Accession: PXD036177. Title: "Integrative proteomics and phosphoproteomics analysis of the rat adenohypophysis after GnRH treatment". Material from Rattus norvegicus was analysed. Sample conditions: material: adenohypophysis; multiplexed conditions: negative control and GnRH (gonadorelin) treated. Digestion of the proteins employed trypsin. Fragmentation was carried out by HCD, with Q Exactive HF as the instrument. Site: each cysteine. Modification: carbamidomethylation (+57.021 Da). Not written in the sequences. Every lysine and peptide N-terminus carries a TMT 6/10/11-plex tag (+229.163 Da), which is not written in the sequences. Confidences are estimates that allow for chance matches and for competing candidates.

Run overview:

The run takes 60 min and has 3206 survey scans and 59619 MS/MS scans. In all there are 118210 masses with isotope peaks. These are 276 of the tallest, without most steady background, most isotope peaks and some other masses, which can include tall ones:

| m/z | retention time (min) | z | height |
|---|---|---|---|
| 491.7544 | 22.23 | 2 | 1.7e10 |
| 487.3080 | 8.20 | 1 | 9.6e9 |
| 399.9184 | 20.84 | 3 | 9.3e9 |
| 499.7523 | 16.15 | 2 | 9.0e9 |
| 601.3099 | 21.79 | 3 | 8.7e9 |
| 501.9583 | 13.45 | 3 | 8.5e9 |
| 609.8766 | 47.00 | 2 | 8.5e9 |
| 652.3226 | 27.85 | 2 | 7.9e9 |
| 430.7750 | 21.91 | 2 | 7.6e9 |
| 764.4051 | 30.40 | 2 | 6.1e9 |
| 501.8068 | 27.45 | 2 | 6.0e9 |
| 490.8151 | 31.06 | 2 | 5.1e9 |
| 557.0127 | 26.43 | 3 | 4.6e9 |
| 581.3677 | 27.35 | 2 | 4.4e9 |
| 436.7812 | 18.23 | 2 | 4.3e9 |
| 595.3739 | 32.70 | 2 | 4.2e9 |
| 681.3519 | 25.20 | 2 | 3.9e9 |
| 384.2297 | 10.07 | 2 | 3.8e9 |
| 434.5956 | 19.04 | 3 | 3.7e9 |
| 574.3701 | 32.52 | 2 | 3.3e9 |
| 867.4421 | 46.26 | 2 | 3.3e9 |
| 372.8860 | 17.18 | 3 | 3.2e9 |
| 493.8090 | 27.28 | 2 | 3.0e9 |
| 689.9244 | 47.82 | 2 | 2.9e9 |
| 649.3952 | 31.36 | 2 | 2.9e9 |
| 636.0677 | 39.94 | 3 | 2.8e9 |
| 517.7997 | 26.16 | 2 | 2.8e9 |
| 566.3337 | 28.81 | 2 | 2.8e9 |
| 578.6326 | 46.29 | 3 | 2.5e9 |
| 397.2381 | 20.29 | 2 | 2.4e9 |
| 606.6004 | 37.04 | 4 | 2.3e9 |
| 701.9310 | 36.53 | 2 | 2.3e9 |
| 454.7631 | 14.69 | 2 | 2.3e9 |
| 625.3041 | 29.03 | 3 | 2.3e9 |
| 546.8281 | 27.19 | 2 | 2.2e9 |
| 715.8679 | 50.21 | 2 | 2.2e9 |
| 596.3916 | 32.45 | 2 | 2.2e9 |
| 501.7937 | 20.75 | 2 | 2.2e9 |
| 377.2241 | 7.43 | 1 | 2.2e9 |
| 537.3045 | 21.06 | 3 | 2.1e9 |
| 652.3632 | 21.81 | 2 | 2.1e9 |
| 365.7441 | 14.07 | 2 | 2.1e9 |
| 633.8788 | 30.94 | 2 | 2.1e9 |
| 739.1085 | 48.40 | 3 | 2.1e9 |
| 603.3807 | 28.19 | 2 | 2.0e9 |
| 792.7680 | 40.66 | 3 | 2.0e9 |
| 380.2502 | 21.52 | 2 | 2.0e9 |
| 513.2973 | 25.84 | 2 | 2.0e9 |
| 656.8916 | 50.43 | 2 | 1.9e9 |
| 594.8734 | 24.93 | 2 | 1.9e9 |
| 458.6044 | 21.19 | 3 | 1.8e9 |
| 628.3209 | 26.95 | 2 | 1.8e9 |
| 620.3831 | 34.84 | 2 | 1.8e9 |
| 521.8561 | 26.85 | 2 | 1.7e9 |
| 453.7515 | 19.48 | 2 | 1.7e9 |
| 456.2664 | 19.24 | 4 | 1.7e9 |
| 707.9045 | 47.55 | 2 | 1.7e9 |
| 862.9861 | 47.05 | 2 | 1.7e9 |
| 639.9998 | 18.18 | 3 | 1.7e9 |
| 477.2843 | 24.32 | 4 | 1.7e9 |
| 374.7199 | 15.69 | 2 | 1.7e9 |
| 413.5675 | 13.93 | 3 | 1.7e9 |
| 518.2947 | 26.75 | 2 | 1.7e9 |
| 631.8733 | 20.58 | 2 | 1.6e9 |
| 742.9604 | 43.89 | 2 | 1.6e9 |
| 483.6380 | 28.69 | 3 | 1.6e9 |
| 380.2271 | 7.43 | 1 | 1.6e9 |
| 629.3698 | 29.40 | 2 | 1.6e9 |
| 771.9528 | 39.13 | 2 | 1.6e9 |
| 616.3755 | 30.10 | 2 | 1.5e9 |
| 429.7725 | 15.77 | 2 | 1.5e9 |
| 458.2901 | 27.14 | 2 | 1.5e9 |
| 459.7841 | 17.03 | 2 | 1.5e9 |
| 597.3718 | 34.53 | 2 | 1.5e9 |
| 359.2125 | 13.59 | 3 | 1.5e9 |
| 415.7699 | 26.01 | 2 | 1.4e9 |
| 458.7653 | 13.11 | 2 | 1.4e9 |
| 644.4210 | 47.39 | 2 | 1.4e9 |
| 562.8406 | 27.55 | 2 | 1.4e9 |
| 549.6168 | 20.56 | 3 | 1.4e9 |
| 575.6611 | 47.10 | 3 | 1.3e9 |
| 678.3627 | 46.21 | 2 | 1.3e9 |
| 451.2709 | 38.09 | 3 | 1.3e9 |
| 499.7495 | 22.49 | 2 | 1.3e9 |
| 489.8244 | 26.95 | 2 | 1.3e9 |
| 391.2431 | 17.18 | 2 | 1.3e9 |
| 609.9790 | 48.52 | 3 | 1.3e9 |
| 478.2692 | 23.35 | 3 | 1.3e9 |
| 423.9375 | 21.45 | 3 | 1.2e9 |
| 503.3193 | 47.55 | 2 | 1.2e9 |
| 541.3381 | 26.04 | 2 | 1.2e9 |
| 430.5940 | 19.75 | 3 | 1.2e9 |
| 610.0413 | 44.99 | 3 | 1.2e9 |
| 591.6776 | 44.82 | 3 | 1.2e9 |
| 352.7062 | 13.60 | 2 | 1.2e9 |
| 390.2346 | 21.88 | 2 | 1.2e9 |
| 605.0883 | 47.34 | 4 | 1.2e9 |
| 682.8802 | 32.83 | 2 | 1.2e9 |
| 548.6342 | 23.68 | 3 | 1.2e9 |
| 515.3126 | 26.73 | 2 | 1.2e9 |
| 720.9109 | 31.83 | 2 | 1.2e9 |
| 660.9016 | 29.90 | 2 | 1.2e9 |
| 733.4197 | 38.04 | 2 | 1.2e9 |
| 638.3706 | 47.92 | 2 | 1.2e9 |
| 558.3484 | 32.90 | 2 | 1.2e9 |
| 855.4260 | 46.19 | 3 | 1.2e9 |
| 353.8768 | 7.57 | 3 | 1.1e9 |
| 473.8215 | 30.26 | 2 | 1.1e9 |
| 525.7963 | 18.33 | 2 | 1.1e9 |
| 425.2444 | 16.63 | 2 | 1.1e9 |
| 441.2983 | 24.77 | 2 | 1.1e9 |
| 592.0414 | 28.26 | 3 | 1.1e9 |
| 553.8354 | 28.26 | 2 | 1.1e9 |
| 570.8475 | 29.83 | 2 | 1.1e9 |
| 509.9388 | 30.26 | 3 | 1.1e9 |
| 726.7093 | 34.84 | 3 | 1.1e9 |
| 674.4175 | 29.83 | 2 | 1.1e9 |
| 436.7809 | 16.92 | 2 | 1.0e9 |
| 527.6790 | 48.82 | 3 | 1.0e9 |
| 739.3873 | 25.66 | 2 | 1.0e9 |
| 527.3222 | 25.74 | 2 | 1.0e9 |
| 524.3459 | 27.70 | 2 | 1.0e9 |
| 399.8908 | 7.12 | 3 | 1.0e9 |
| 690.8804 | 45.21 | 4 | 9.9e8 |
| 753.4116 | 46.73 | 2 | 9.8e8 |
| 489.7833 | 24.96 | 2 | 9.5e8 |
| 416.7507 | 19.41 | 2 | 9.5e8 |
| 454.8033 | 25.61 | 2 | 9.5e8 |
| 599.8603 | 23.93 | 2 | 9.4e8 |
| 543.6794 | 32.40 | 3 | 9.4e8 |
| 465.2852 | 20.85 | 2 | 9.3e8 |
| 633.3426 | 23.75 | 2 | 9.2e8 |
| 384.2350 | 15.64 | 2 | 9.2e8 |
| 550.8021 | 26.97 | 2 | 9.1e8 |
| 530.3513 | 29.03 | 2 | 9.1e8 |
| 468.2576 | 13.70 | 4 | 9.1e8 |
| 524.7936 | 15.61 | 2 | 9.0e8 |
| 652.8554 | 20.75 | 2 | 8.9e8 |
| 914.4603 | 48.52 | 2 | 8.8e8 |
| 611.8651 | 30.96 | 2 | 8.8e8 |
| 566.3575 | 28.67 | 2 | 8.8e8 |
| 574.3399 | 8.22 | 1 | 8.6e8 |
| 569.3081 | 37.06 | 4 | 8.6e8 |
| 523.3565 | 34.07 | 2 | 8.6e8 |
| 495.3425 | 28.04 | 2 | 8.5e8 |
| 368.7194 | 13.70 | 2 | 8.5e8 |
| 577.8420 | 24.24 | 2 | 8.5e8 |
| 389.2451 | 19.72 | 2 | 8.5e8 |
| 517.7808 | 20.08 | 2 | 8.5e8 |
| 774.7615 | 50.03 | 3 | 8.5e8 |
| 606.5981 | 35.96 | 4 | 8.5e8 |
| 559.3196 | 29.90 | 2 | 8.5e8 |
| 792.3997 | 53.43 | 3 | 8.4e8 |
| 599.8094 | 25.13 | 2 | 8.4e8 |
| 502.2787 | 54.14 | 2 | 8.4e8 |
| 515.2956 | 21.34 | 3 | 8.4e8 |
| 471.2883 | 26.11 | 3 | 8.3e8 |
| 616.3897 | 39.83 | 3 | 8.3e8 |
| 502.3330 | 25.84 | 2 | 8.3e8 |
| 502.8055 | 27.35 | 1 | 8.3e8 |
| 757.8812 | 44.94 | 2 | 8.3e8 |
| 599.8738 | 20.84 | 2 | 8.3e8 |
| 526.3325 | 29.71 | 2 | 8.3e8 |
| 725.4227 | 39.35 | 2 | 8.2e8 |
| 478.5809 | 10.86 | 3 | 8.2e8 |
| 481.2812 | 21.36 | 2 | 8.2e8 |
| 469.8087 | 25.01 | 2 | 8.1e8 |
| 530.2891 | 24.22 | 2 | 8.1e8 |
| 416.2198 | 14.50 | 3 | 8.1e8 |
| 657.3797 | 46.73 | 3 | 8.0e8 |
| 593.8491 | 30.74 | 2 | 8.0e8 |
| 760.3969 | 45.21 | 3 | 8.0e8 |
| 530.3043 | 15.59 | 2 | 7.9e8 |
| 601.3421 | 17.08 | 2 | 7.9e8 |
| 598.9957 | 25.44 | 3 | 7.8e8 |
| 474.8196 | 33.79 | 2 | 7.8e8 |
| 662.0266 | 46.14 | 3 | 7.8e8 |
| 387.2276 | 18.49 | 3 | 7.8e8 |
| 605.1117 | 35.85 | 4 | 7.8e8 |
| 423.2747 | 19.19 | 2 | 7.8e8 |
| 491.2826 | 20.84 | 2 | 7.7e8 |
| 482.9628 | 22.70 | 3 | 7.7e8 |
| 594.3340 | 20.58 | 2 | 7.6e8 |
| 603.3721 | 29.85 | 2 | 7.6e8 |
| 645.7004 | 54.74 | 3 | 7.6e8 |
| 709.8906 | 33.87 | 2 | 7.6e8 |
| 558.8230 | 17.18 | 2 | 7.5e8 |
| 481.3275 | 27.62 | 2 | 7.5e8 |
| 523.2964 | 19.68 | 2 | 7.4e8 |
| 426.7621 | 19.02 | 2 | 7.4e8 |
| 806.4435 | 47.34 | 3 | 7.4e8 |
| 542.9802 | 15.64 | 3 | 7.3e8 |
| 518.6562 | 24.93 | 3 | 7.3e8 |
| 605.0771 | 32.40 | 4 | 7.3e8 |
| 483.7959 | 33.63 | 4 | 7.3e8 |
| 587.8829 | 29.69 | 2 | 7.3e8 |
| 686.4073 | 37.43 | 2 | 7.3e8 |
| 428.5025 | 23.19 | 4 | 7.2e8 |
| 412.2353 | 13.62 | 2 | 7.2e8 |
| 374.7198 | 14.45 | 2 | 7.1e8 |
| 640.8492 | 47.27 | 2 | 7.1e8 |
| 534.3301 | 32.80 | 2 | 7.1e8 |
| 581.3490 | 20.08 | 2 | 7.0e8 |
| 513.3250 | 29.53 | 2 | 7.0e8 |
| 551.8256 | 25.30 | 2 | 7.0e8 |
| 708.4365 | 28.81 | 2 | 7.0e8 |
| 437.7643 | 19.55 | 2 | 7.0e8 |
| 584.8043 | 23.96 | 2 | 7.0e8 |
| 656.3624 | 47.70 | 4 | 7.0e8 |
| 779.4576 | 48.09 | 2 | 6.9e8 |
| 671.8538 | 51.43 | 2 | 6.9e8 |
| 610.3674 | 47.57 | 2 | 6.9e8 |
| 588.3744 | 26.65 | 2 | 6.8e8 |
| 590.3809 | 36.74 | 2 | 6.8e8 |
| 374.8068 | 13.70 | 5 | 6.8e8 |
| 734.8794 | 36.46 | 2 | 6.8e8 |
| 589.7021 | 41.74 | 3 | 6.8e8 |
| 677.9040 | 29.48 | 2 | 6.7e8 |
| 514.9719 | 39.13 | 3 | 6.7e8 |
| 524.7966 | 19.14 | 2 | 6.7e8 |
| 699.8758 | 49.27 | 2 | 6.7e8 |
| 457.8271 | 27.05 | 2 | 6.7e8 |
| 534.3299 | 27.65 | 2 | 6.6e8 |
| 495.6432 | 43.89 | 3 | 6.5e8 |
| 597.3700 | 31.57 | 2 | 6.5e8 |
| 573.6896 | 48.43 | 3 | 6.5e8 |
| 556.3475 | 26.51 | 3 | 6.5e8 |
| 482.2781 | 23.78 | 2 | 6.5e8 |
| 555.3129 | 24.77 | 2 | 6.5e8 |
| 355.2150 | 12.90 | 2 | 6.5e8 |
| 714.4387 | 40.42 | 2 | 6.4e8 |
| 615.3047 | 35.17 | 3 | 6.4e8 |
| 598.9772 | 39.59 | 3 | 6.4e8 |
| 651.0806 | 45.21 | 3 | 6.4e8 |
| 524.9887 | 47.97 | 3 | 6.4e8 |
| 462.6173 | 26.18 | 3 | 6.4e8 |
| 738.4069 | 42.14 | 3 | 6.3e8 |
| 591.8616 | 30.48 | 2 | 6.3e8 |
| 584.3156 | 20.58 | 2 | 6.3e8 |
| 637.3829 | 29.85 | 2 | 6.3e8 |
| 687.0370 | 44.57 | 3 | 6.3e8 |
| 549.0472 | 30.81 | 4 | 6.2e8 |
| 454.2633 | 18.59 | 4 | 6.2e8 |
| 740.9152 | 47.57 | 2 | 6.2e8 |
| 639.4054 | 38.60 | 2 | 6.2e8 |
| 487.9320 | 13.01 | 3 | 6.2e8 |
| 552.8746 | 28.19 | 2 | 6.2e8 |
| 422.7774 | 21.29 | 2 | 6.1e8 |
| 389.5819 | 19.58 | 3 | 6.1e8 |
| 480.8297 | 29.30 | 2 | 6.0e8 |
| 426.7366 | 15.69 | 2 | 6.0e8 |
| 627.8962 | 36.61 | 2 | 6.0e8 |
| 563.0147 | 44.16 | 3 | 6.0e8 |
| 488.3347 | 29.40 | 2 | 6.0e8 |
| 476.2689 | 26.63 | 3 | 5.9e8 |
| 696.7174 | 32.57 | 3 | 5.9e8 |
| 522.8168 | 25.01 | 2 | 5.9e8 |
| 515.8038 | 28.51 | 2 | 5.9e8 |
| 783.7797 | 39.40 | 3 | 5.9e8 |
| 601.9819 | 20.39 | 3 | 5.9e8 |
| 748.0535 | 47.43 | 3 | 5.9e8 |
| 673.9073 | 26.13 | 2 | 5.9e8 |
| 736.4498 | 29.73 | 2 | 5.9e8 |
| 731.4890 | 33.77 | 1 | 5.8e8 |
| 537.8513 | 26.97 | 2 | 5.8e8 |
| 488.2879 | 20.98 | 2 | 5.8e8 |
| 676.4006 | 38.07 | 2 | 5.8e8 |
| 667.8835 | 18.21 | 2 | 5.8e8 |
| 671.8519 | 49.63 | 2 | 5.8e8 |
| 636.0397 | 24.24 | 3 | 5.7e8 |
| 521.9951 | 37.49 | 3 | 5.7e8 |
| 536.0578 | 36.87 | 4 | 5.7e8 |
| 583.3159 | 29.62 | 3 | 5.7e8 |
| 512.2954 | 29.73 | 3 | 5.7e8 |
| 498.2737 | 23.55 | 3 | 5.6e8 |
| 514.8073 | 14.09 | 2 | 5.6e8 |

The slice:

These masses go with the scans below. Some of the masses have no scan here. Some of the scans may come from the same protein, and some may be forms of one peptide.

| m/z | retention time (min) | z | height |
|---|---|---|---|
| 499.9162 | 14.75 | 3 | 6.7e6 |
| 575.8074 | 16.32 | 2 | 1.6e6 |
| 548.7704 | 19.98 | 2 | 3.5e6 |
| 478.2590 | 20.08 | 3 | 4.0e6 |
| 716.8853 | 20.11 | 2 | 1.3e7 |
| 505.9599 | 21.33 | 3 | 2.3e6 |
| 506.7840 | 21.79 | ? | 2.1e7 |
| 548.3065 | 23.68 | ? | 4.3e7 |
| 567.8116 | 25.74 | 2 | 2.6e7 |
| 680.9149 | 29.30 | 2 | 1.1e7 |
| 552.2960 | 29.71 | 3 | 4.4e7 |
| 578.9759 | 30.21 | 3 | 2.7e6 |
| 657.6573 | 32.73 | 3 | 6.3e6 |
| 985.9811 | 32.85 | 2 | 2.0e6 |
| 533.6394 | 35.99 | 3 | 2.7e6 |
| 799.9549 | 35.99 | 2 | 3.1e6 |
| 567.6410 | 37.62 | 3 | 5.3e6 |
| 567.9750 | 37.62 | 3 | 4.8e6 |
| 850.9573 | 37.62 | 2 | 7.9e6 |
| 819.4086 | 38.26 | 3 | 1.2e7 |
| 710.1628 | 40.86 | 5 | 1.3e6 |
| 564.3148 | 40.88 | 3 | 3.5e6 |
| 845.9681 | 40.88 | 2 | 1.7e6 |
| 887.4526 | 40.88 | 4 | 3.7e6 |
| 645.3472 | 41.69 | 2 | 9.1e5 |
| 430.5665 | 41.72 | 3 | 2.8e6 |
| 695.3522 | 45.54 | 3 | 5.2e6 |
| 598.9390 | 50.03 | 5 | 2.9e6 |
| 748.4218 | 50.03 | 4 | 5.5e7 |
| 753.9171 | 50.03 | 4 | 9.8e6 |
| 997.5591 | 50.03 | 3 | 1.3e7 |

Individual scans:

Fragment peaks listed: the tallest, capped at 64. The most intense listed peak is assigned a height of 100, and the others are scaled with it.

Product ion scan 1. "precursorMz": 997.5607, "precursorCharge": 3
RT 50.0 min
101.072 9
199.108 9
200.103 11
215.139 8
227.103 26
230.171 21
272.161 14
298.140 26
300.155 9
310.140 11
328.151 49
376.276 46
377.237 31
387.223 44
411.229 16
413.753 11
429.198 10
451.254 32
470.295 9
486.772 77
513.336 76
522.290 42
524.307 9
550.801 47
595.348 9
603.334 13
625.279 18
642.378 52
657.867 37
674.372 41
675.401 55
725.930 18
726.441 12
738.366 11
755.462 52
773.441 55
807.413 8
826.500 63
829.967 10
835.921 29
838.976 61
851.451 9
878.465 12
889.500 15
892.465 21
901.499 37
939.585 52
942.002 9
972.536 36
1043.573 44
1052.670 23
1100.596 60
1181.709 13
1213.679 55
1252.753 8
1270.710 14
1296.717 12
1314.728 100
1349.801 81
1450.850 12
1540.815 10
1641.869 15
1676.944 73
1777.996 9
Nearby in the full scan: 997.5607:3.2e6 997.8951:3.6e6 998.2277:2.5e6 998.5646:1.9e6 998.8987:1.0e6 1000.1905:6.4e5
Peaks accounted for: 1314.73 = b11, 1349.80 = y10, 513.34 = y2, 1676.94 = y13, 826.50 = y5, 838.98 = y13^2, 1100.60 = b9, 1213.68 = b10, 675.40 = y10^2, 773.44 = b5, 642.38 = y3, 755.46 = y4, 939.59 = y6, 328.15 = int TPE, 376.28 = y1, 1043.57 = b8, 674.37 = b4, 901.50 = b6, 972.54 = b7, 377.24 = b1, 227.10 = int PE, 298.14 = int PEA, 1052.67 = y7, 230.17 = tag ion, 725.93 = y11^2, 1641.87 = b14, 889.50 = y14^2, 272.16 = int GLT, 1181.71 = y8, 603.33 = b3, 1296.72 = b11-H2O, 1450.85 = y11, 310.14 = int TPE-H2O, 200.10 = int QA, 413.75 = y5^2, 429.20 = int TPET, 1540.82 = b13, 829.97 = y13-H2O^2, 199.11 = int TP, 1778.00 = y14, 524.31 = int PAEIL, 300.16 = int EAV, 101.07 = imm Q, 595.35 = int PAEILA, 470.30 = y6^2, 1252.75 = y9, 215.14 = int LT
Proposed peptide: FPEAVQAAGLTPETPAEILALEHK - near certain
From: Threonine synthase-like 2 (Thnsl2, Q5M7T9)

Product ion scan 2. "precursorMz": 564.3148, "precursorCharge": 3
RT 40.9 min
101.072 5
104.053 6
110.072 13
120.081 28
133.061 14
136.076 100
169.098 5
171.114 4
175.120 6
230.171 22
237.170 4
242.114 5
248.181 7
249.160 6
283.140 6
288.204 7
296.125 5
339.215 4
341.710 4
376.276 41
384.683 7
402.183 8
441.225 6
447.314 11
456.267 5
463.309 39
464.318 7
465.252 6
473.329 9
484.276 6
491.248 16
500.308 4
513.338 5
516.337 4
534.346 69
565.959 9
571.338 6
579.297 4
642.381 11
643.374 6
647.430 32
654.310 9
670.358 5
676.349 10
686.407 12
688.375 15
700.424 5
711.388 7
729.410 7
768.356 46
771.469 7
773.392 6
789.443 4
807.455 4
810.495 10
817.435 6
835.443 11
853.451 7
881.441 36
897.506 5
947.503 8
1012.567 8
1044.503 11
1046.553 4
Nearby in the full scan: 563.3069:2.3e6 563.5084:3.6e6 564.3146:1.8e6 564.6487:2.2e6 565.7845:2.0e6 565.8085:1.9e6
Peaks accounted for: 136.08 = imm Y, 534.35 = y3, 768.36 = b4, 376.28 = y1, 463.31 = y2, 881.44 = b5, 647.43 = y4, 230.17 = tag ion, 491.25 = b2, 1044.50 = b6, 810.50 = y5, 654.31 = b3, 853.45 = a5, 516.34 = y3-H2O
Proposed peptide: TCYNIYLASK - near certain
From: Brefeldin A-inhibited guanine nucleotide-exchange protein 1 (Arfgef1, D4A631) (or a close relative)

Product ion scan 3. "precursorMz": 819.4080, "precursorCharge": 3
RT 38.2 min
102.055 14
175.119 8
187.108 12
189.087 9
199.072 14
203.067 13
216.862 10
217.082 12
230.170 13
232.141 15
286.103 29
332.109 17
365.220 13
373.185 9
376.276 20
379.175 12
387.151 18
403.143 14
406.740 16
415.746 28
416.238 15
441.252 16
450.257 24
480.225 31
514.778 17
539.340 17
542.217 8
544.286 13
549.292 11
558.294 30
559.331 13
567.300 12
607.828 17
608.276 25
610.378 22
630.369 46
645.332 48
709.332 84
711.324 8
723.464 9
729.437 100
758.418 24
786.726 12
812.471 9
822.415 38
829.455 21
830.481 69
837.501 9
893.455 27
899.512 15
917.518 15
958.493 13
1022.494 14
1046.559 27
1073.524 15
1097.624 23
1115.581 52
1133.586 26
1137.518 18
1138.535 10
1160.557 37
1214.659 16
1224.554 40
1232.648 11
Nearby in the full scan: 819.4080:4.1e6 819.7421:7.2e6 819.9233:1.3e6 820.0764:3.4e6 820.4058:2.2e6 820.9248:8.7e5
Peaks accounted for: 729.44 = b5, 709.33 = y6, 830.48 = b6, 1115.58 = b9-H2O, 645.33 = y6-CH4SO, 630.37 = b4, 1224.55 = y11, 822.42 = y7, 1160.56 = y11-CH4SO, 480.23 = y4, 893.46 = y8, 1046.56 = b8, 1133.59 = b9, 608.28 = y5, 758.42 = y7-CH4SO, 829.46 = y8-CH4SO, 1137.52 = y10, 332.11 = int SDE, 1214.66 = b10-H2O, 232.14 = y2, 899.51 = b7-H2O, 917.52 = b7, 1073.52 = y10-CH4SO, 1022.49 = y9, 102.06 = imm E, 199.07 = int SE-H2O, 230.17 = tag ion, 544.29 = y5-CH4SO, 203.07 = int SD, 559.33 = b3, 958.49 = y9-CH4SO, 217.08 = int SE, 379.18 = y3, 187.11 = int SV, 1232.65 = b10, 189.09 = int TS, 812.47 = b6-H2O, 175.12 = y1
Proposed peptide: LSEAVTSESVSDEAITQTM[Oxidation]GR - near certain
From: Threonine synthase-like 2 (Thnsl2, Q5M7T9)

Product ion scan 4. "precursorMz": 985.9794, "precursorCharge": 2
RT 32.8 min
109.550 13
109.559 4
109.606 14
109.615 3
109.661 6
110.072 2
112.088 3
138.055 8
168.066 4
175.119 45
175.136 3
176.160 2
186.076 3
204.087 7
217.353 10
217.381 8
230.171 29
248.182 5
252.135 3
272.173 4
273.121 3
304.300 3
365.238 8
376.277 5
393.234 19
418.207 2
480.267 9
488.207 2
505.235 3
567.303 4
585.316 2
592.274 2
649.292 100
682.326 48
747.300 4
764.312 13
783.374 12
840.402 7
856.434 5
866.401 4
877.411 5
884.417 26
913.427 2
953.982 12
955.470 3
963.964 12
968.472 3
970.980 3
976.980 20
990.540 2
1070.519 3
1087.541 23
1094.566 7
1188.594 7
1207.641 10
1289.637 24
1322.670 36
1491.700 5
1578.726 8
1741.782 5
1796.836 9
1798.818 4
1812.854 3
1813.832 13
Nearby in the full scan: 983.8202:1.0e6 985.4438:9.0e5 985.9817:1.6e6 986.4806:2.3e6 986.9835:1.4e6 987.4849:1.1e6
Peaks accounted for: 649.29 = y6, 682.33 = b4, 175.12 = y1, 1322.67 = b10, 230.17 = tag ion, 884.42 = b6, 1289.64 = y12, 1087.54 = y10, 976.98 = prec-H2O^2, 393.23 = b1, 764.31 = y7, 783.37 = b5, 1207.64 = b9, 1796.84 = b15, 480.27 = b2, 1578.73 = y15, 365.24 = a1, 1094.57 = b8, 1188.59 = y11, 1491.70 = y14, 877.41 = y8, 866.40 = b6-H2O, 567.30 = b3, 747.30 = y7-NH3, 505.24 = y4, 1070.52 = y10-NH3, 112.09 = imm R-NH3, 273.12 = y2-NH3, 418.21 = y3, 592.27 = y5, 488.21 = y4-NH3
Proposed peptide: YSSDTTPLLN[Deamidated]GSSQDR - near certain
From: Golgi SNAP receptor complex member 1 (Gosr1, Q62931)

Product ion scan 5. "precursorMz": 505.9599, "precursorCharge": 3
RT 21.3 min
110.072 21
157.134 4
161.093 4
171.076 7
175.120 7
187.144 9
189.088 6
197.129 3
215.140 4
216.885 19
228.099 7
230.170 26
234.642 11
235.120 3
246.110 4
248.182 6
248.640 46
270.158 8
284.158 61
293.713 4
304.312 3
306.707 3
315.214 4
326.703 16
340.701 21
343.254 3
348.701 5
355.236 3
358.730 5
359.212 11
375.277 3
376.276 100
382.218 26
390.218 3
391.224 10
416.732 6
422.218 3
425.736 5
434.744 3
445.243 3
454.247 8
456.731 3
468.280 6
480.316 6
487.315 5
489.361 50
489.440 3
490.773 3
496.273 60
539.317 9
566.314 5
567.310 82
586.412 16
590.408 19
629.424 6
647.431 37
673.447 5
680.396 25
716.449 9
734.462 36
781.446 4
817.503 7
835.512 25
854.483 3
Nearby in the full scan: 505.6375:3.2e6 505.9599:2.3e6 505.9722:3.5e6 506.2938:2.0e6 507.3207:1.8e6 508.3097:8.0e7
Peaks accounted for: 376.28 = y1, 489.36 = y2, 230.17 = tag ion, 110.07 = imm H, 586.41 = y3, 480.32 = b2, 673.45 = y4, 348.70 = b4^2, 293.71 = y3^2, 422.22 = b5^2, 343.25 = b1, 456.73 = b6-H2O^2
Proposed peptide: IHSEM[Oxidation]SPLK - near certain
From: Phosphatidylinositol 4-kinase alpha (Pi4ka, O08662)
Probable co-eluting peptide: EHALTSGTIK (3+), giving 496.27 = b2, 567.31 = b3, 590.41 = y3, 647.43 = y4, 680.40 = b4, 734.46 = y5, 781.45 = b5, 835.51 = y6

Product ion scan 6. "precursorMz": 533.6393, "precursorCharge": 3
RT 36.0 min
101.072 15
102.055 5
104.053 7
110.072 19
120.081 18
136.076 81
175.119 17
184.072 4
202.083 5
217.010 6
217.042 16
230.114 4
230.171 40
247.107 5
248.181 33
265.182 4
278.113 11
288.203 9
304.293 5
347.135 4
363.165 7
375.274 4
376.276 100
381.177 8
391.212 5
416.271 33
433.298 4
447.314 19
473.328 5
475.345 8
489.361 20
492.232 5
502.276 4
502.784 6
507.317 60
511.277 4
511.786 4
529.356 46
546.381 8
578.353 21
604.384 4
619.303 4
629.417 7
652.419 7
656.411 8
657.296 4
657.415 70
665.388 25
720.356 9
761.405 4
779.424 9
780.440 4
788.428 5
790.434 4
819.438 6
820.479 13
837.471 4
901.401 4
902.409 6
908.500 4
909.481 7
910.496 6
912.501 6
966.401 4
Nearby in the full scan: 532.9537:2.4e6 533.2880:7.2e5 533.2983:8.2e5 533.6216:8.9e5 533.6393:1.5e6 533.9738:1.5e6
Peaks accounted for: 376.28 = y1, 136.08 = imm Y, 657.42 = b4, 507.32 = y2, 529.36 = b3, 230.17 = tag ion, 416.27 = b2, 665.39 = y4, 578.35 = y3, 101.07 = imm Q, 820.48 = b5, 278.11 = int YN, 779.42 = y5, 104.05 = imm M, 629.42 = a4, 202.08 = int NS, 184.07 = int NS-H2O
Proposed peptide: SVLQYNSAMK - near certain
From: Phosphatidylinositol 4-kinase alpha (Pi4ka, O08662)

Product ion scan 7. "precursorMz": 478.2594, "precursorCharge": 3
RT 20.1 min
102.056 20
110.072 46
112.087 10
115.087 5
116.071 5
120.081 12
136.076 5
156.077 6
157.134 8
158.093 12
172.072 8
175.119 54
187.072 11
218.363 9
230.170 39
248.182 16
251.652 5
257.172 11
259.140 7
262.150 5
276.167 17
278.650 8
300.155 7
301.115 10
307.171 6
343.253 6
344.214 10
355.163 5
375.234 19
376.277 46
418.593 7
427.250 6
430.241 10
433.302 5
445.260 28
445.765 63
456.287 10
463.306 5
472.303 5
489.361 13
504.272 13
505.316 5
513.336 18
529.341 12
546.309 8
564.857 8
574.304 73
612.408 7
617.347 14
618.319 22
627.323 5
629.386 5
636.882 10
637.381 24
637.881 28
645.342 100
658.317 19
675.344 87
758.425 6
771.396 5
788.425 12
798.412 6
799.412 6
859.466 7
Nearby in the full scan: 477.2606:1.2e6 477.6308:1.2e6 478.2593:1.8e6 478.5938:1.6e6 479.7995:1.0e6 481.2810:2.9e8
Peaks accounted for: 645.34 = b4, 675.34 = y6, 574.30 = b3, 175.12 = y1, 230.17 = tag ion, 445.26 = b2, 618.32 = y5, 102.06 = imm E, 375.23 = y3, 658.32 = y6-NH3, 276.17 = y2, 617.35 = a4, 504.27 = y4, 788.43 = y7, 158.09 = y1-NH3, 301.12 = int GNE, 430.24 = y8^2, 344.21 = b1, 112.09 = imm R-NH3, 546.31 = a3, 172.07 = int GN, 859.47 = y8, 259.14 = y2-NH3, 758.43 = b5, 427.25 = b2-H2O, 799.41 = b6-NH3 isotope, 798.41 = b6-NH3, 627.32 = b4-H2O, 771.40 = y7-NH3
Proposed peptide: NTEAIGNEVTR - near certain
From: Phosphatidylinositol 4-kinase alpha (Pi4ka, O08662)

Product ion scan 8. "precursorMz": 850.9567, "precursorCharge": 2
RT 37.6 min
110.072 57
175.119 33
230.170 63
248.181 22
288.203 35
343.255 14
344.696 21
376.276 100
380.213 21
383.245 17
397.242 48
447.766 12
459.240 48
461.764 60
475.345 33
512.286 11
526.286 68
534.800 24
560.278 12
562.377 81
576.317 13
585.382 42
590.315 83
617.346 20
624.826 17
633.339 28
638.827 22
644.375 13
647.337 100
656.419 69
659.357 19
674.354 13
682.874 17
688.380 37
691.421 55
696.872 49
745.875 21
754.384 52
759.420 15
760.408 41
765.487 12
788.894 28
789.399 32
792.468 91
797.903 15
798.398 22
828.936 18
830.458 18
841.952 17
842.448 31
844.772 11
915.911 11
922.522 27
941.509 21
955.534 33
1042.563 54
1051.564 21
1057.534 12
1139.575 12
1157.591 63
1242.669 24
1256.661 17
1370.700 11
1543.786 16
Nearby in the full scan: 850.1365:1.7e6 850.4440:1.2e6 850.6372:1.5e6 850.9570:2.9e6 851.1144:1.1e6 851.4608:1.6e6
Peaks accounted for: 230.17 = tag ion, 1042.56 = y9, 459.24 = b2, 760.41 = b5, 288.20 = y2, 175.12 = y1, 842.45 = prec-NH3^2, 1242.67 = y11, 941.51 = y8, 659.36 = b4, 841.95 = prec-H2O^2, 644.38 = y5, 1057.53 = b8, 560.28 = b3
Proposed peptide: NDTVTPAELNELR - near certain
From: Phosphatidylinositol 4-kinase alpha (Pi4ka, O08662)
Probable co-eluting peptide: LLEAHEEQNVDSYTESVK (3+), giving 376.28 = y1, 475.35 = y2, 562.38 = y3, 585.38 = b3, 656.42 = b4, 691.42 = y4, 792.47 = y5, 922.52 = b6, 955.53 = y6, 1051.56 = b7, 1157.59 = y8, 1256.66 = y9, 1370.70 = y10

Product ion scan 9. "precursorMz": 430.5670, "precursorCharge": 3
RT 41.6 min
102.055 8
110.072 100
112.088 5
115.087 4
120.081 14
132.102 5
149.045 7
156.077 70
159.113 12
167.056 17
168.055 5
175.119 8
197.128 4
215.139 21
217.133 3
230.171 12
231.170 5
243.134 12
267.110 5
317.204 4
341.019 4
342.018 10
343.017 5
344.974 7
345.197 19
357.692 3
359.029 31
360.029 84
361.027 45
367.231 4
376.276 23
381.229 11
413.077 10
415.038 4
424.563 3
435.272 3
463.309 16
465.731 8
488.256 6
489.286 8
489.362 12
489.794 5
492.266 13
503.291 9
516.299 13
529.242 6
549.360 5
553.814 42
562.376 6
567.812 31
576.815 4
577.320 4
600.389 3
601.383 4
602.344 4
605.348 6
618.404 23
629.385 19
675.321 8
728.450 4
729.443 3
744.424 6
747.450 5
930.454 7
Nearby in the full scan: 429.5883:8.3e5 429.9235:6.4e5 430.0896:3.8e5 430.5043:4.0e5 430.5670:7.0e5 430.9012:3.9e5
Peaks accounted for: 110.07 = imm H, 156.08 = y1, 567.81 = b7^2, 345.20 = b1, 120.08 = imm F, 492.27 = b2, 230.17 = tag ion, 381.23 = b4^2, 503.29 = b6^2, 102.06 = imm E, 529.24 = y4, 605.35 = b3, 744.42 = b4-NH3, 267.11 = y2-H2O, 112.09 = imm R-NH3, 317.20 = a1, 424.56 = prec-H2O^3
Proposed peptide: DFLRPFEH - near certain
From: Brefeldin A-inhibited guanine nucleotide-exchange protein 1 (Arfgef1, D4A631) (or a close relative)

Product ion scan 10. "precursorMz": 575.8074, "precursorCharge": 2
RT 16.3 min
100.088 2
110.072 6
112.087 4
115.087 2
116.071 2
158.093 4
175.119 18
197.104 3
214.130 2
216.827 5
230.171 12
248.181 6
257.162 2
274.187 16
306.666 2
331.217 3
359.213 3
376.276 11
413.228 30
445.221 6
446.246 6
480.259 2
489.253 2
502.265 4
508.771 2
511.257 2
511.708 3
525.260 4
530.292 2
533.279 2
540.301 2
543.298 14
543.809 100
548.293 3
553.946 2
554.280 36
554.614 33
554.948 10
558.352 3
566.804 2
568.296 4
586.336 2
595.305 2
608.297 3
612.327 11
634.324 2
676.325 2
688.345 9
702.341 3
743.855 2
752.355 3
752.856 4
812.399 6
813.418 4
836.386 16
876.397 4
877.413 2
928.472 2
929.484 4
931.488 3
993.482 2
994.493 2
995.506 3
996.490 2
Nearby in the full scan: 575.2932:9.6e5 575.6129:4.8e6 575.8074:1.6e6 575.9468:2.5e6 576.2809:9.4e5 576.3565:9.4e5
Peaks accounted for: 543.81 = prec-CH4SO^2, 175.12 = y1, 274.19 = y2, 230.17 = tag ion, 158.09 = y1-NH3, 112.09 = imm R-NH3, 359.21 = b1, 331.22 = a1, 566.80 = prec-H2O^2, 257.16 = y2-NH3, 586.34 = b3
Proposed peptide: ENLM[Oxidation]GSVR - likely or EFENQVR - long shot
Another sequence also explains some of the peaks.
From: Golgi SNAP receptor complex member 1 (Gosr1, Q62931), if the peptide is right

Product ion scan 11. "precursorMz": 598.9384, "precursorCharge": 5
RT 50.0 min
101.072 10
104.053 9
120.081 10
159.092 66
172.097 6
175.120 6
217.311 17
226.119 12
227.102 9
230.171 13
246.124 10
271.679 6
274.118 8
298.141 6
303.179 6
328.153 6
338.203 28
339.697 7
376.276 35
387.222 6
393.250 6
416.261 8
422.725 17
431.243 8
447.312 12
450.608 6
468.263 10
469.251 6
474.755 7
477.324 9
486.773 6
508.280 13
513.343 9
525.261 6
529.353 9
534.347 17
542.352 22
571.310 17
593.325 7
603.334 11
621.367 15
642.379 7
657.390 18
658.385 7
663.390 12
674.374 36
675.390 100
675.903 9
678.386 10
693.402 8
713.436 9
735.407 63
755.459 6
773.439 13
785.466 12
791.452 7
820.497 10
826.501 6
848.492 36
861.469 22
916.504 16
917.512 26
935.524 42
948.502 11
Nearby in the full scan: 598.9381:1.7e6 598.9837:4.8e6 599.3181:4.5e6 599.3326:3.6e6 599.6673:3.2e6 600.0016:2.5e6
Same neutral mass as scan 1, in a different charge state and at about the same time. Recurring here: scan 1's b3, b4, b5, y1, y2, y3, y4 and y5.
Peaks accounted for: 674.37 = b4, 376.28 = y1, 773.44 = b5, 230.17 = tag ion, 603.33 = b3, 101.07 = imm Q, 120.08 = imm F, 513.34 = y2, 593.33 = y14^3, 642.38 = y3, 826.50 = y5, 450.61 = y10^3, 755.46 = y4, 328.15 = int TPE, 298.14 = int PEA
Proposed peptide: FPEAVQAAGLTPETPAEILALEHK - very likely
From: Threonine synthase-like 2 (Thnsl2, Q5M7T9)

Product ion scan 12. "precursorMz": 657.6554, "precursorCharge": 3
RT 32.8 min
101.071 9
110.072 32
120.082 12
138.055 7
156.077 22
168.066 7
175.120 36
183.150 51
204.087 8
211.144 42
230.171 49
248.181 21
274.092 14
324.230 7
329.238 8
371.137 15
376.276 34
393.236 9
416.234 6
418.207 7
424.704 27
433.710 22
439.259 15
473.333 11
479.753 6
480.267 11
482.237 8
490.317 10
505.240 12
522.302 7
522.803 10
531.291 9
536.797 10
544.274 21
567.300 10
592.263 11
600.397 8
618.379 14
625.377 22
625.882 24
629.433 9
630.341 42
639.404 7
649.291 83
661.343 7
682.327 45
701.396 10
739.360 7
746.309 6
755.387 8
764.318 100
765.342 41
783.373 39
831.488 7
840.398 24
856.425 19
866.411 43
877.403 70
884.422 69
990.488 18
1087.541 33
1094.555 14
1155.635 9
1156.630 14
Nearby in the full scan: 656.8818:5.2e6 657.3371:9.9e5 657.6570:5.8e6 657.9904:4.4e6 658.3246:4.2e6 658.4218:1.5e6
The same neutral mass as scan 4, in a different charge state and at about the same time. Shared peaks include scan 4's b8, y1, y3, y4, y6, y7, y8 and y10.
Peaks accounted for: 764.32 = y7, 649.29 = y6, 877.40 = y8, 884.42 = b6, 183.15 = int PL-CO, 230.17 = tag ion, 682.33 = b4, 866.41 = b6-H2O, 211.14 = int PL, 783.37 = b5, 175.12 = y1, 1087.54 = y10, 544.27 = y10^2, 856.43 = a6, 990.49 = y9, 439.26 = int PLLN[Deamidated], 1094.56 = b8, 505.24 = y4, 480.27 = b2, 567.30 = b3, 393.24 = b1, 101.07 = imm Q, 324.23 = int PLL, 418.21 = y3, 746.31 = y7-H2O
Proposed peptide: YSSDTTPLLN[Deamidated]GSSQDR - near certain
From: Golgi SNAP receptor complex member 1 (Gosr1, Q62931)

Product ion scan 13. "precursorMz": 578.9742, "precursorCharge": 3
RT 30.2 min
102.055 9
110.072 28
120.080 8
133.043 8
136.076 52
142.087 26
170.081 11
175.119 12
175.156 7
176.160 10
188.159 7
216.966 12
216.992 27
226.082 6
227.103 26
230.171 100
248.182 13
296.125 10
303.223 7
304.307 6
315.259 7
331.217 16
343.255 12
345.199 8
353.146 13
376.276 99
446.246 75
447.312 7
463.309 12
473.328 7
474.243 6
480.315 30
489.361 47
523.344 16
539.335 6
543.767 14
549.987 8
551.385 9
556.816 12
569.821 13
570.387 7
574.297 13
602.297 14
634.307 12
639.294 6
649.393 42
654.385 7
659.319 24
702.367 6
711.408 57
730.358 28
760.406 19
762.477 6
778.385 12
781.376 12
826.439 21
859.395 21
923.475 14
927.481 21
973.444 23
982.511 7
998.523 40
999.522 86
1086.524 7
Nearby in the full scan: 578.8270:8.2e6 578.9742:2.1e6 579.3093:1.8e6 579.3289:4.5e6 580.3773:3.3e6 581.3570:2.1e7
Peaks accounted for: 230.17 = tag ion, 376.28 = y1, 446.25 = a2, 489.36 = y2, 649.39 = y3, 730.36 = b5, 659.32 = b4, 973.44 = b7, 859.40 = b6, 602.30 = b3, 574.30 = a3, 102.06 = imm E, 345.20 = b1, 133.04 = imm C(cam), 1086.52 = b8, 702.37 = a5, 474.24 = b2, 762.48 = y4
Proposed peptide: DEQGAENLCIK - near certain
From: Phosphatidylinositol 4-kinase alpha (Pi4ka, O08662)

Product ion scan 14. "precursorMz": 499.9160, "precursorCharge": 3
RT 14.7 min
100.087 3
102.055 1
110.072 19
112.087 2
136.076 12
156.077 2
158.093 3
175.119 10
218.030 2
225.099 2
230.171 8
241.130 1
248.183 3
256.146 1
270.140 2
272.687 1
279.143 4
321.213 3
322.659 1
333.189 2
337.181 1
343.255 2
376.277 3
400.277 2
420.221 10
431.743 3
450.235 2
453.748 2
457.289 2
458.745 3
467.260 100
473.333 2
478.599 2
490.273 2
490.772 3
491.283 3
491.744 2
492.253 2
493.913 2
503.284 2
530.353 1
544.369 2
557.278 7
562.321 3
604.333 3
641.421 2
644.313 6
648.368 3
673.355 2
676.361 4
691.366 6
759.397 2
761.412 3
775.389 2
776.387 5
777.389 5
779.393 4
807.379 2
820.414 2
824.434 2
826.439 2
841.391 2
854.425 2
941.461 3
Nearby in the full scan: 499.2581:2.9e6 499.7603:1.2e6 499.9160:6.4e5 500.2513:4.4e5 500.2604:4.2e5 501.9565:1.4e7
Peaks accounted for: 110.07 = imm H, 136.08 = imm Y, 420.22 = y4, 175.12 = y1, 230.17 = tag ion, 557.28 = y5, 644.31 = y6, 691.37 = b4, 279.14 = y5^2, 158.09 = y1-NH3, 604.33 = b3, 941.46 = b6, 807.38 = y7, 112.09 = imm R-NH3, 826.44 = a5, 673.36 = b4-H2O, 503.28 = b2, 493.91 = prec-H2O^3, 854.43 = b5, 270.14 = y5-H2O^2, 333.19 = y3, 343.26 = b1, 322.66 = y6^2
Proposed peptide: LCTSYSHSSAR - near certain
From: Golgi SNAP receptor complex member 1 (Gosr1, Q62931)

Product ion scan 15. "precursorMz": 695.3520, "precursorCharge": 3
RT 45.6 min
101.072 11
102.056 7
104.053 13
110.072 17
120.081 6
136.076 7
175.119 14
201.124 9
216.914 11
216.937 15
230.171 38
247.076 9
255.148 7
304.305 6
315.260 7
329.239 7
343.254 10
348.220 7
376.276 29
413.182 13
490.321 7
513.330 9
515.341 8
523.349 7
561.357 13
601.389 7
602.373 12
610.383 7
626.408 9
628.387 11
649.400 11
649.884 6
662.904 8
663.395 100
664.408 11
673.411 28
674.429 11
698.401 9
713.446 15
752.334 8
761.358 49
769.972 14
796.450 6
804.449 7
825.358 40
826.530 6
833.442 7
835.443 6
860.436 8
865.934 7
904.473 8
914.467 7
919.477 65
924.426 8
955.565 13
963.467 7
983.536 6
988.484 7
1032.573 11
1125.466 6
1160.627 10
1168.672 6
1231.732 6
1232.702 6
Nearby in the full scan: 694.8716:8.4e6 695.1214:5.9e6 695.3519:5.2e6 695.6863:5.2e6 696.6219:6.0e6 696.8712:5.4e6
Peaks accounted for: 919.48 = b7, 761.36 = y6-CH4SO, 825.36 = y6, 230.17 = tag ion, 673.41 = b5, 175.12 = y1, 413.18 = y6^2, 104.05 = imm M, 602.37 = b4, 101.07 = imm Q, 1160.63 = b9, 515.34 = b3, 924.43 = y7, 804.45 = b6, 988.48 = y8-CH4SO, 102.06 = imm E, 136.08 = imm Y
Proposed peptide: TLASAMDIQVPYNM[Oxidation]ER - near certain
From: Threonine synthase-like 2 (Thnsl2, Q5M7T9)

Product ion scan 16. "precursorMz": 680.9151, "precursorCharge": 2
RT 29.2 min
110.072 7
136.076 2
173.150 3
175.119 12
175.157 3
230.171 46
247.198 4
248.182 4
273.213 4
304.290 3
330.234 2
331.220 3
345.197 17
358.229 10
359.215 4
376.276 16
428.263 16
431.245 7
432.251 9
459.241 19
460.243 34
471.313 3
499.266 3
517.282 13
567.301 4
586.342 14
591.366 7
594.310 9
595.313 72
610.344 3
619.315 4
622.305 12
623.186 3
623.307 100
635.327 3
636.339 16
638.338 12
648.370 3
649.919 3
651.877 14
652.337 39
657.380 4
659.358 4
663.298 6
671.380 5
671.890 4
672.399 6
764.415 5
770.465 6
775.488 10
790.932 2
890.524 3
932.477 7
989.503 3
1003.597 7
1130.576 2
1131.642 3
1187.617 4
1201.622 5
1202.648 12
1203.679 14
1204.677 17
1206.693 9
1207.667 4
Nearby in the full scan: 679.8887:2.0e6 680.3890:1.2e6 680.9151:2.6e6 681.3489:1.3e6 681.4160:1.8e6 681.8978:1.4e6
Peaks accounted for: 230.17 = tag ion, 376.28 = y1, 586.34 = b3, 775.49 = y5, 358.23 = b1, 1003.60 = y7, 591.37 = y3, 672.40 = prec-NH3^2, 770.47 = b5, 657.38 = b4, 471.31 = b2, 890.52 = y6, 330.23 = a1
Proposed peptide: QLDAISQK - very likely
From: Brefeldin A-inhibited guanine nucleotide-exchange protein 1 (Arfgef1, D4A631)

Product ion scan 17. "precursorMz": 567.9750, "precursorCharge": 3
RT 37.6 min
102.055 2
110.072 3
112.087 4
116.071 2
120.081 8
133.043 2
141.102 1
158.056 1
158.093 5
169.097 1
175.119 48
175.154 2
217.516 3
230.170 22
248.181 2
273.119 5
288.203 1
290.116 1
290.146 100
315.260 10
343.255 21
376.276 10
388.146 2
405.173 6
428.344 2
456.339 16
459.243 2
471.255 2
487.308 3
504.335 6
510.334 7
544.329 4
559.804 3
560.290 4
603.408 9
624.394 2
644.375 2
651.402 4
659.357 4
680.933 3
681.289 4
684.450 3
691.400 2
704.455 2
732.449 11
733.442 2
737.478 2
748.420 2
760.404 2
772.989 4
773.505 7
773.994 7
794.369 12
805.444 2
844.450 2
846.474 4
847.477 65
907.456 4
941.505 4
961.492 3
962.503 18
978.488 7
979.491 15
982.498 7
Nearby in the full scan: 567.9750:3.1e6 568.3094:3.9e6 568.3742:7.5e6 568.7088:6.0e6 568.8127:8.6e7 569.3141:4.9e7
Peaks accounted for: 175.12 = y1, 230.17 = tag ion, 158.09 = y1-NH3, 659.36 = b4, 560.29 = b3, 112.09 = imm R-NH3, 941.51 = y8, 844.45 = y7, 760.40 = b5, 644.38 = y5, 102.06 = imm E, 471.26 = y8^2, 459.24 = b2, 288.20 = y2
Proposed peptide: NDTVTPAELNELR via the M+1 peak - very likely
From: Phosphatidylinositol 4-kinase alpha (Pi4ka, O08662)

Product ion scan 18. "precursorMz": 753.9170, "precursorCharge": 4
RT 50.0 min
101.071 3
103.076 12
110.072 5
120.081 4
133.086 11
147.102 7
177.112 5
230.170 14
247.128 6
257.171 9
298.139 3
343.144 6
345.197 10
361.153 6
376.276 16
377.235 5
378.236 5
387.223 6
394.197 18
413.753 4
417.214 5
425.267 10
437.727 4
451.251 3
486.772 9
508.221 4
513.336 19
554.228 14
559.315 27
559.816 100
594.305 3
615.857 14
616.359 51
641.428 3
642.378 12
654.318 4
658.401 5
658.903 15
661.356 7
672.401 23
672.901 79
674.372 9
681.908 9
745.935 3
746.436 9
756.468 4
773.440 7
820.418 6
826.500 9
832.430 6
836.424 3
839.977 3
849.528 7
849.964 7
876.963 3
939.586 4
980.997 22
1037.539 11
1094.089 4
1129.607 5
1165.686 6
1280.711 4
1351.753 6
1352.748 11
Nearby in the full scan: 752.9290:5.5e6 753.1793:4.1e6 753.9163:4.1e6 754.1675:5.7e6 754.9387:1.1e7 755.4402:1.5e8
Peaks accounted for: 513.34 = y2, 376.28 = y1, 230.17 = tag ion, 642.38 = y3, 674.37 = b4, 257.17 = y2^2, 826.50 = y5, 773.44 = b5, 849.96 = y13^2, 378.24 = y4^2, 110.07 = imm H, 377.24 = b1, 939.59 = y6, 413.75 = y5^2, 120.08 = imm F, 101.07 = imm Q
Proposed peptide: FPEAVQAAGLTPETPAEILALEHK, carrying a sodium ion in place of a proton (+21.982 Da) at an undetermined site - toss-up
From: Threonine synthase-like 2 (Thnsl2, Q5M7T9), if the peptide is right

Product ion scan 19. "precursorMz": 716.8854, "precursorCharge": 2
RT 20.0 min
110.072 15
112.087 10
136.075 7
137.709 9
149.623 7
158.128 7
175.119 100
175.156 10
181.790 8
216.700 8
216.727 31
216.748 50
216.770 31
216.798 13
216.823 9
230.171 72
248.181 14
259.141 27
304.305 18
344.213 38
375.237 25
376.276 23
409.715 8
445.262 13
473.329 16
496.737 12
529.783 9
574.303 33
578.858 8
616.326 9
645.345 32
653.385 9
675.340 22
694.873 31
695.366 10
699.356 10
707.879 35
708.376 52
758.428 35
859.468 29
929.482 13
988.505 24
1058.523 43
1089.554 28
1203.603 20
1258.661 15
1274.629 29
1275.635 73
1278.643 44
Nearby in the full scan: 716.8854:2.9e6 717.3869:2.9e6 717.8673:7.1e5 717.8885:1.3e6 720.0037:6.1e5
The same neutral mass as scan 7, at another charge and at about the same time. Shared peaks include scan 7's b2, b3, b4, b5, y1, y3, y6 and y8.
Peaks accounted for: 175.12 = y1, 230.17 = tag ion, 708.38 = prec-NH3^2, 1058.52 = b8, 344.21 = b1, 707.88 = prec-H2O^2, 758.43 = b5, 574.30 = b3, 645.35 = b4, 859.47 = y8, 1089.55 = y10, 259.14 = y2-NH3, 375.24 = y3, 988.51 = y9, 675.34 = y6, 1258.66 = b10, 929.48 = b7, 445.26 = b2, 112.09 = imm R-NH3
Proposed peptide: NTEAIGNEVTR - near certain
From: Phosphatidylinositol 4-kinase alpha (Pi4ka, O08662)

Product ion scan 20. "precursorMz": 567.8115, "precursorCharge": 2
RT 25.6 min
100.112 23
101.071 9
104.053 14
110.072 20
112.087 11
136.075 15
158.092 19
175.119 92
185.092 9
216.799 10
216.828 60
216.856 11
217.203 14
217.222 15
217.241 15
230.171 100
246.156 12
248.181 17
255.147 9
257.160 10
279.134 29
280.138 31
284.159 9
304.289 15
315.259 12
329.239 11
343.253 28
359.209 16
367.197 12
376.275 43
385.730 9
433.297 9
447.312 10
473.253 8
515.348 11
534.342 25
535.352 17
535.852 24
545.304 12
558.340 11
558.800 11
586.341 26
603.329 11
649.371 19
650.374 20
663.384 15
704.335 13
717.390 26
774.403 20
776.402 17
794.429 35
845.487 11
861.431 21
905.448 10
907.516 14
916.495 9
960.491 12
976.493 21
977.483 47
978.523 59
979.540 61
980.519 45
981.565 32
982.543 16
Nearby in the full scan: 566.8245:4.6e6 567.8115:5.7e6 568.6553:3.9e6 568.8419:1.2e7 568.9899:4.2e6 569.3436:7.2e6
Peaks accounted for: 230.17 = tag ion, 175.12 = y1, 586.34 = b3, 717.39 = b4, 861.43 = b6, 774.40 = b5, 158.09 = y1-NH3, 776.40 = y7, 359.21 = b1, 104.05 = imm M, 960.49 = b7, 558.80 = prec-H2O^2, 558.34 = a3, 112.09 = imm R-NH3, 257.16 = y2-NH3, 473.25 = b2
Proposed peptide: ENLMGSVR - near certain
From: Golgi SNAP receptor complex member 1 (Gosr1, Q62931)

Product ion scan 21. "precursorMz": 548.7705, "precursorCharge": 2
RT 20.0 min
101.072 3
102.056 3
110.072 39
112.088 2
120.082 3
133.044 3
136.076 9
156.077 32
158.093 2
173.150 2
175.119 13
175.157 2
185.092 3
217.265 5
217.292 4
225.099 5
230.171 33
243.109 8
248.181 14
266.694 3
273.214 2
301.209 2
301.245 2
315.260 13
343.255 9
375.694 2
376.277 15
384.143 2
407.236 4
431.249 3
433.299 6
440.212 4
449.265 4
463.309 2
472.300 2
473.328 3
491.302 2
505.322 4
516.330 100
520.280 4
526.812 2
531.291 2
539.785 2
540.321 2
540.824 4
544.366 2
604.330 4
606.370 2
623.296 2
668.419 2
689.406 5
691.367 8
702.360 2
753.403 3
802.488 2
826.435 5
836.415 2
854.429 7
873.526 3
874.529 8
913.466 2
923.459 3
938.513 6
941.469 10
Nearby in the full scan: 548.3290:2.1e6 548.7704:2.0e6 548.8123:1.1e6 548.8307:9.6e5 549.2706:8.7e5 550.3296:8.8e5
Compared with scan 14, the neutral mass is about 401.20 Da lighter. Recurring here: that scan's b1, b3, b4, b5 and b6. Shifted by that mass: that scan's y5 to 156.08 (y1 here), y6 to 243.11 (y2 here).
Peaks accounted for: 110.07 = imm H, 230.17 = tag ion, 156.08 = y1, 315.26 = a1, 941.47 = b6, 136.08 = imm Y, 343.26 = b1, 691.37 = b4, 243.11 = y2, 854.43 = b5, 225.10 = y2-H2O, 826.44 = a5, 604.33 = b3, 923.46 = b6-H2O, 133.04 = imm C(cam), 913.47 = a6, 836.42 = b5-H2O
Proposed peptide: LCTSYSH - very likely
From: Golgi SNAP receptor complex member 1 (Gosr1, Q62931)

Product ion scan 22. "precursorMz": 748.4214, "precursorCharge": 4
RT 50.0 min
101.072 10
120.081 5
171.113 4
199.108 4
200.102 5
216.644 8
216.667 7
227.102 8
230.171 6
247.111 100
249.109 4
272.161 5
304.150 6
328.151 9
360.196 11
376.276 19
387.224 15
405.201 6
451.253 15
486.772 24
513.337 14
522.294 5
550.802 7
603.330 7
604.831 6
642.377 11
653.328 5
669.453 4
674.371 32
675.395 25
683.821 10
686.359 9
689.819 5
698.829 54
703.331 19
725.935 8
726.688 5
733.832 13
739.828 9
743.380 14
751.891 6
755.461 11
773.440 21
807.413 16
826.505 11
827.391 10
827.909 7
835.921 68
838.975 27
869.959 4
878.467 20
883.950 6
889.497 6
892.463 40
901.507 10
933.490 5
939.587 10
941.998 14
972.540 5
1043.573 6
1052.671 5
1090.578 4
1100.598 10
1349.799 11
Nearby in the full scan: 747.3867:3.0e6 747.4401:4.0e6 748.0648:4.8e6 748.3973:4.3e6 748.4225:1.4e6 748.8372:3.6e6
Same neutral mass as scan 11, in a different charge state and at about the same time. Recurring here: that scan's b3, b4, b5, y1, y2, y3, y4 and y5.
Peaks accounted for: 674.37 = b4, 838.98 = y13^2, 675.40 = y10^2, 773.44 = b5, 376.28 = y1, 513.34 = y2, 755.46 = y4, 1349.80 = y10, 642.38 = y3, 826.51 = y5, 939.59 = y6, 901.51 = b6, 1100.60 = b9, 101.07 = imm Q, 328.15 = int TPE, 725.94 = y11^2, 603.33 = b3, 230.17 = tag ion, 889.50 = y14^2, 1043.57 = b8, 200.10 = int AAG, 1052.67 = y7, 972.54 = b7, 272.16 = int GLT, 120.08 = imm F
Proposed peptide: FPEAVQAAGLTPETPAEILALEHK - near certain
From: Threonine synthase-like 2 (Thnsl2, Q5M7T9)

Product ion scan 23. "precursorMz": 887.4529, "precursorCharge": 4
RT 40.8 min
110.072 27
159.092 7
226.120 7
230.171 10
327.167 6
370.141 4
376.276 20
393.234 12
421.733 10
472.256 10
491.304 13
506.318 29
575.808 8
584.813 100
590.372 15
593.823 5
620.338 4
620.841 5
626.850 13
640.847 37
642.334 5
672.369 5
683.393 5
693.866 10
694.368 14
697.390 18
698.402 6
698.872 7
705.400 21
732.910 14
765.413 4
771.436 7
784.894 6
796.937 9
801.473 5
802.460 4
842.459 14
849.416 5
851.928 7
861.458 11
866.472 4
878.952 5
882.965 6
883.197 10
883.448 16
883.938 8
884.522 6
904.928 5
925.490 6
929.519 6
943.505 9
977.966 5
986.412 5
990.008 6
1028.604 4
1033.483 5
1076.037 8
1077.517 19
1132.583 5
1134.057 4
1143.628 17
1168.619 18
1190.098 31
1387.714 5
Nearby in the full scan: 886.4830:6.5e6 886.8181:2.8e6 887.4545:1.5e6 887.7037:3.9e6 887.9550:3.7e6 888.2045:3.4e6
Peaks accounted for: 584.81 = y8^2, 640.85 = b9^2, 1190.10 = b19^2, 506.32 = b2, 110.07 = imm H, 705.40 = y4, 376.28 = y1, 1077.52 = y17^2, 1168.62 = y8, 697.39 = b10^2, 1143.63 = b8, 883.45 = prec-NH3^4 isotope, 590.37 = y3, 842.46 = y5, 732.91 = b11^2, 491.30 = y2, 393.23 = b1, 861.46 = b13^2, 230.17 = tag ion, 472.26 = y6^2, 883.20 = prec-NH3^4, 421.73 = y5^2, 943.51 = y6, 796.94 = b12^2, 575.81 = y8-H2O^2, 1076.04 = b17^2, 698.87 = y10^2, 226.12 = int PQ, 925.49 = b14^2, 990.01 = b15^2, 784.89 = y12^2, 327.17 = int PQT, 849.42 = y13^2, 904.93 = y14-NH3^2, 977.97 = y15^2, 1132.58 = b18^2, 1033.48 = y16-NH3^2, 1028.60 = b7, 1134.06 = y18^2
Proposed peptide: YLPPQTVDHIAQEQEGDLDPQTHDVDK - near certain
From: Brefeldin A-inhibited guanine nucleotide-exchange protein 1 (Arfgef1, D4A631)

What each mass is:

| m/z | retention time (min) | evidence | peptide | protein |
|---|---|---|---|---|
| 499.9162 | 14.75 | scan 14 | LCTSYSHSSAR | Gosr1 |
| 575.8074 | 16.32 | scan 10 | ENLM[Oxidation]GSVR (uncertain) | Gosr1, if the peptide is right |
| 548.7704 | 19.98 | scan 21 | LCTSYSH | Gosr1 |
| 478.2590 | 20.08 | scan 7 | NTEAIGNEVTR | Pi4ka |
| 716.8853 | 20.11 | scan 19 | NTEAIGNEVTR | Pi4ka |
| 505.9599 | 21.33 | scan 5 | IHSEM[Oxidation]SPLK | Pi4ka |
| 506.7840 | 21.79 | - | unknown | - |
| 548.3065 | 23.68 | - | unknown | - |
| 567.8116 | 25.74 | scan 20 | ENLMGSVR | Gosr1 |
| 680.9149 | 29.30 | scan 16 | QLDAISQK | Arfgef1 |
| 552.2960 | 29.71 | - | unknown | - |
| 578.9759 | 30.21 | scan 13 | DEQGAENLCIK | Pi4ka |
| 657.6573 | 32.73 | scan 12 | YSSDTTPLLN[Deamidated]GSSQDR | Gosr1 |
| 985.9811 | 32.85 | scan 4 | YSSDTTPLLN[Deamidated]GSSQDR | Gosr1 |
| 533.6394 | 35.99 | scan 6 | SVLQYNSAMK | Pi4ka |
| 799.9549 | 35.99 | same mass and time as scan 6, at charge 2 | SVLQYNSAMK | Pi4ka |
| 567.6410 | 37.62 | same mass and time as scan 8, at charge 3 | NDTVTPAELNELR | Pi4ka |
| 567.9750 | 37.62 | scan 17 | NDTVTPAELNELR via the M+1 peak | Pi4ka |
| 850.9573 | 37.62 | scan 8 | NDTVTPAELNELR | Pi4ka |
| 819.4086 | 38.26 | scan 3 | LSEAVTSESVSDEAITQTM[Oxidation]GR | Thnsl2 |
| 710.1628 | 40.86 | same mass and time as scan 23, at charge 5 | YLPPQTVDHIAQEQEGDLDPQTHDVDK | Arfgef1 |
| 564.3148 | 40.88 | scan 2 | TCYNIYLASK | Arfgef1 (or a close relative) |
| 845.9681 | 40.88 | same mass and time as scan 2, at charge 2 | TCYNIYLASK | Arfgef1 (or a close relative) |
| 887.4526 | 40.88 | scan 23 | YLPPQTVDHIAQEQEGDLDPQTHDVDK | Arfgef1 |
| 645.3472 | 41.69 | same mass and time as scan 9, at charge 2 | DFLRPFEH | Arfgef1 (or a close relative) |
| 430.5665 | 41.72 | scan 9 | DFLRPFEH | Arfgef1 (or a close relative) |
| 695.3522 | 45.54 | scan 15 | TLASAMDIQVPYNM[Oxidation]ER | Thnsl2 |
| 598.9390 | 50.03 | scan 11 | FPEAVQAAGLTPETPAEILALEHK | Thnsl2 |
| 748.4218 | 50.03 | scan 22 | FPEAVQAAGLTPETPAEILALEHK | Thnsl2 |
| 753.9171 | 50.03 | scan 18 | FPEAVQAAGLTPETPAEILALEHK plus a sodium ion in place of a proton (+21.982 Da), site not determined (only a guess) | Thnsl2, if the peptide is right |
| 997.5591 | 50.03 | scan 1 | FPEAVQAAGLTPETPAEILALEHK | Thnsl2 |

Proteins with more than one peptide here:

- Scans 1, 3, 11, 15 and 22: 3 peptides of Threonine synthase-like 2 (Thnsl2, Q5M7T9). These scans cover residues 309-324, 360-380 and 425-448 of its 485 residues. Scan 18 may belong here too.
- Scans 2, 9, 16 and 23: 4 peptides of Brefeldin A-inhibited guanine nucleotide-exchange protein 1 (Arfgef1, D4A631). These scans cover residues 177-186, 248-274, 1232-1239 and 1558-1565 of its 1846 residues. 2 of the peptides could also come from a close relative.
- Scans 4, 12, 14, 20 and 21: 4 peptides of Golgi SNAP receptor complex member 1 (Gosr1, Q62931). These scans cover residues 33-43, 50-65 and 136-143 of its 250 residues. Scan 10 may belong here too.
- Scans 5, 6, 7, 8, 13, 17 and 19: 5 peptides of Phosphatidylinositol 4-kinase alpha (Pi4ka, O08662). These scans cover residues 418-426, 445-455, 837-859 and 1558-1568 of its 2096 residues.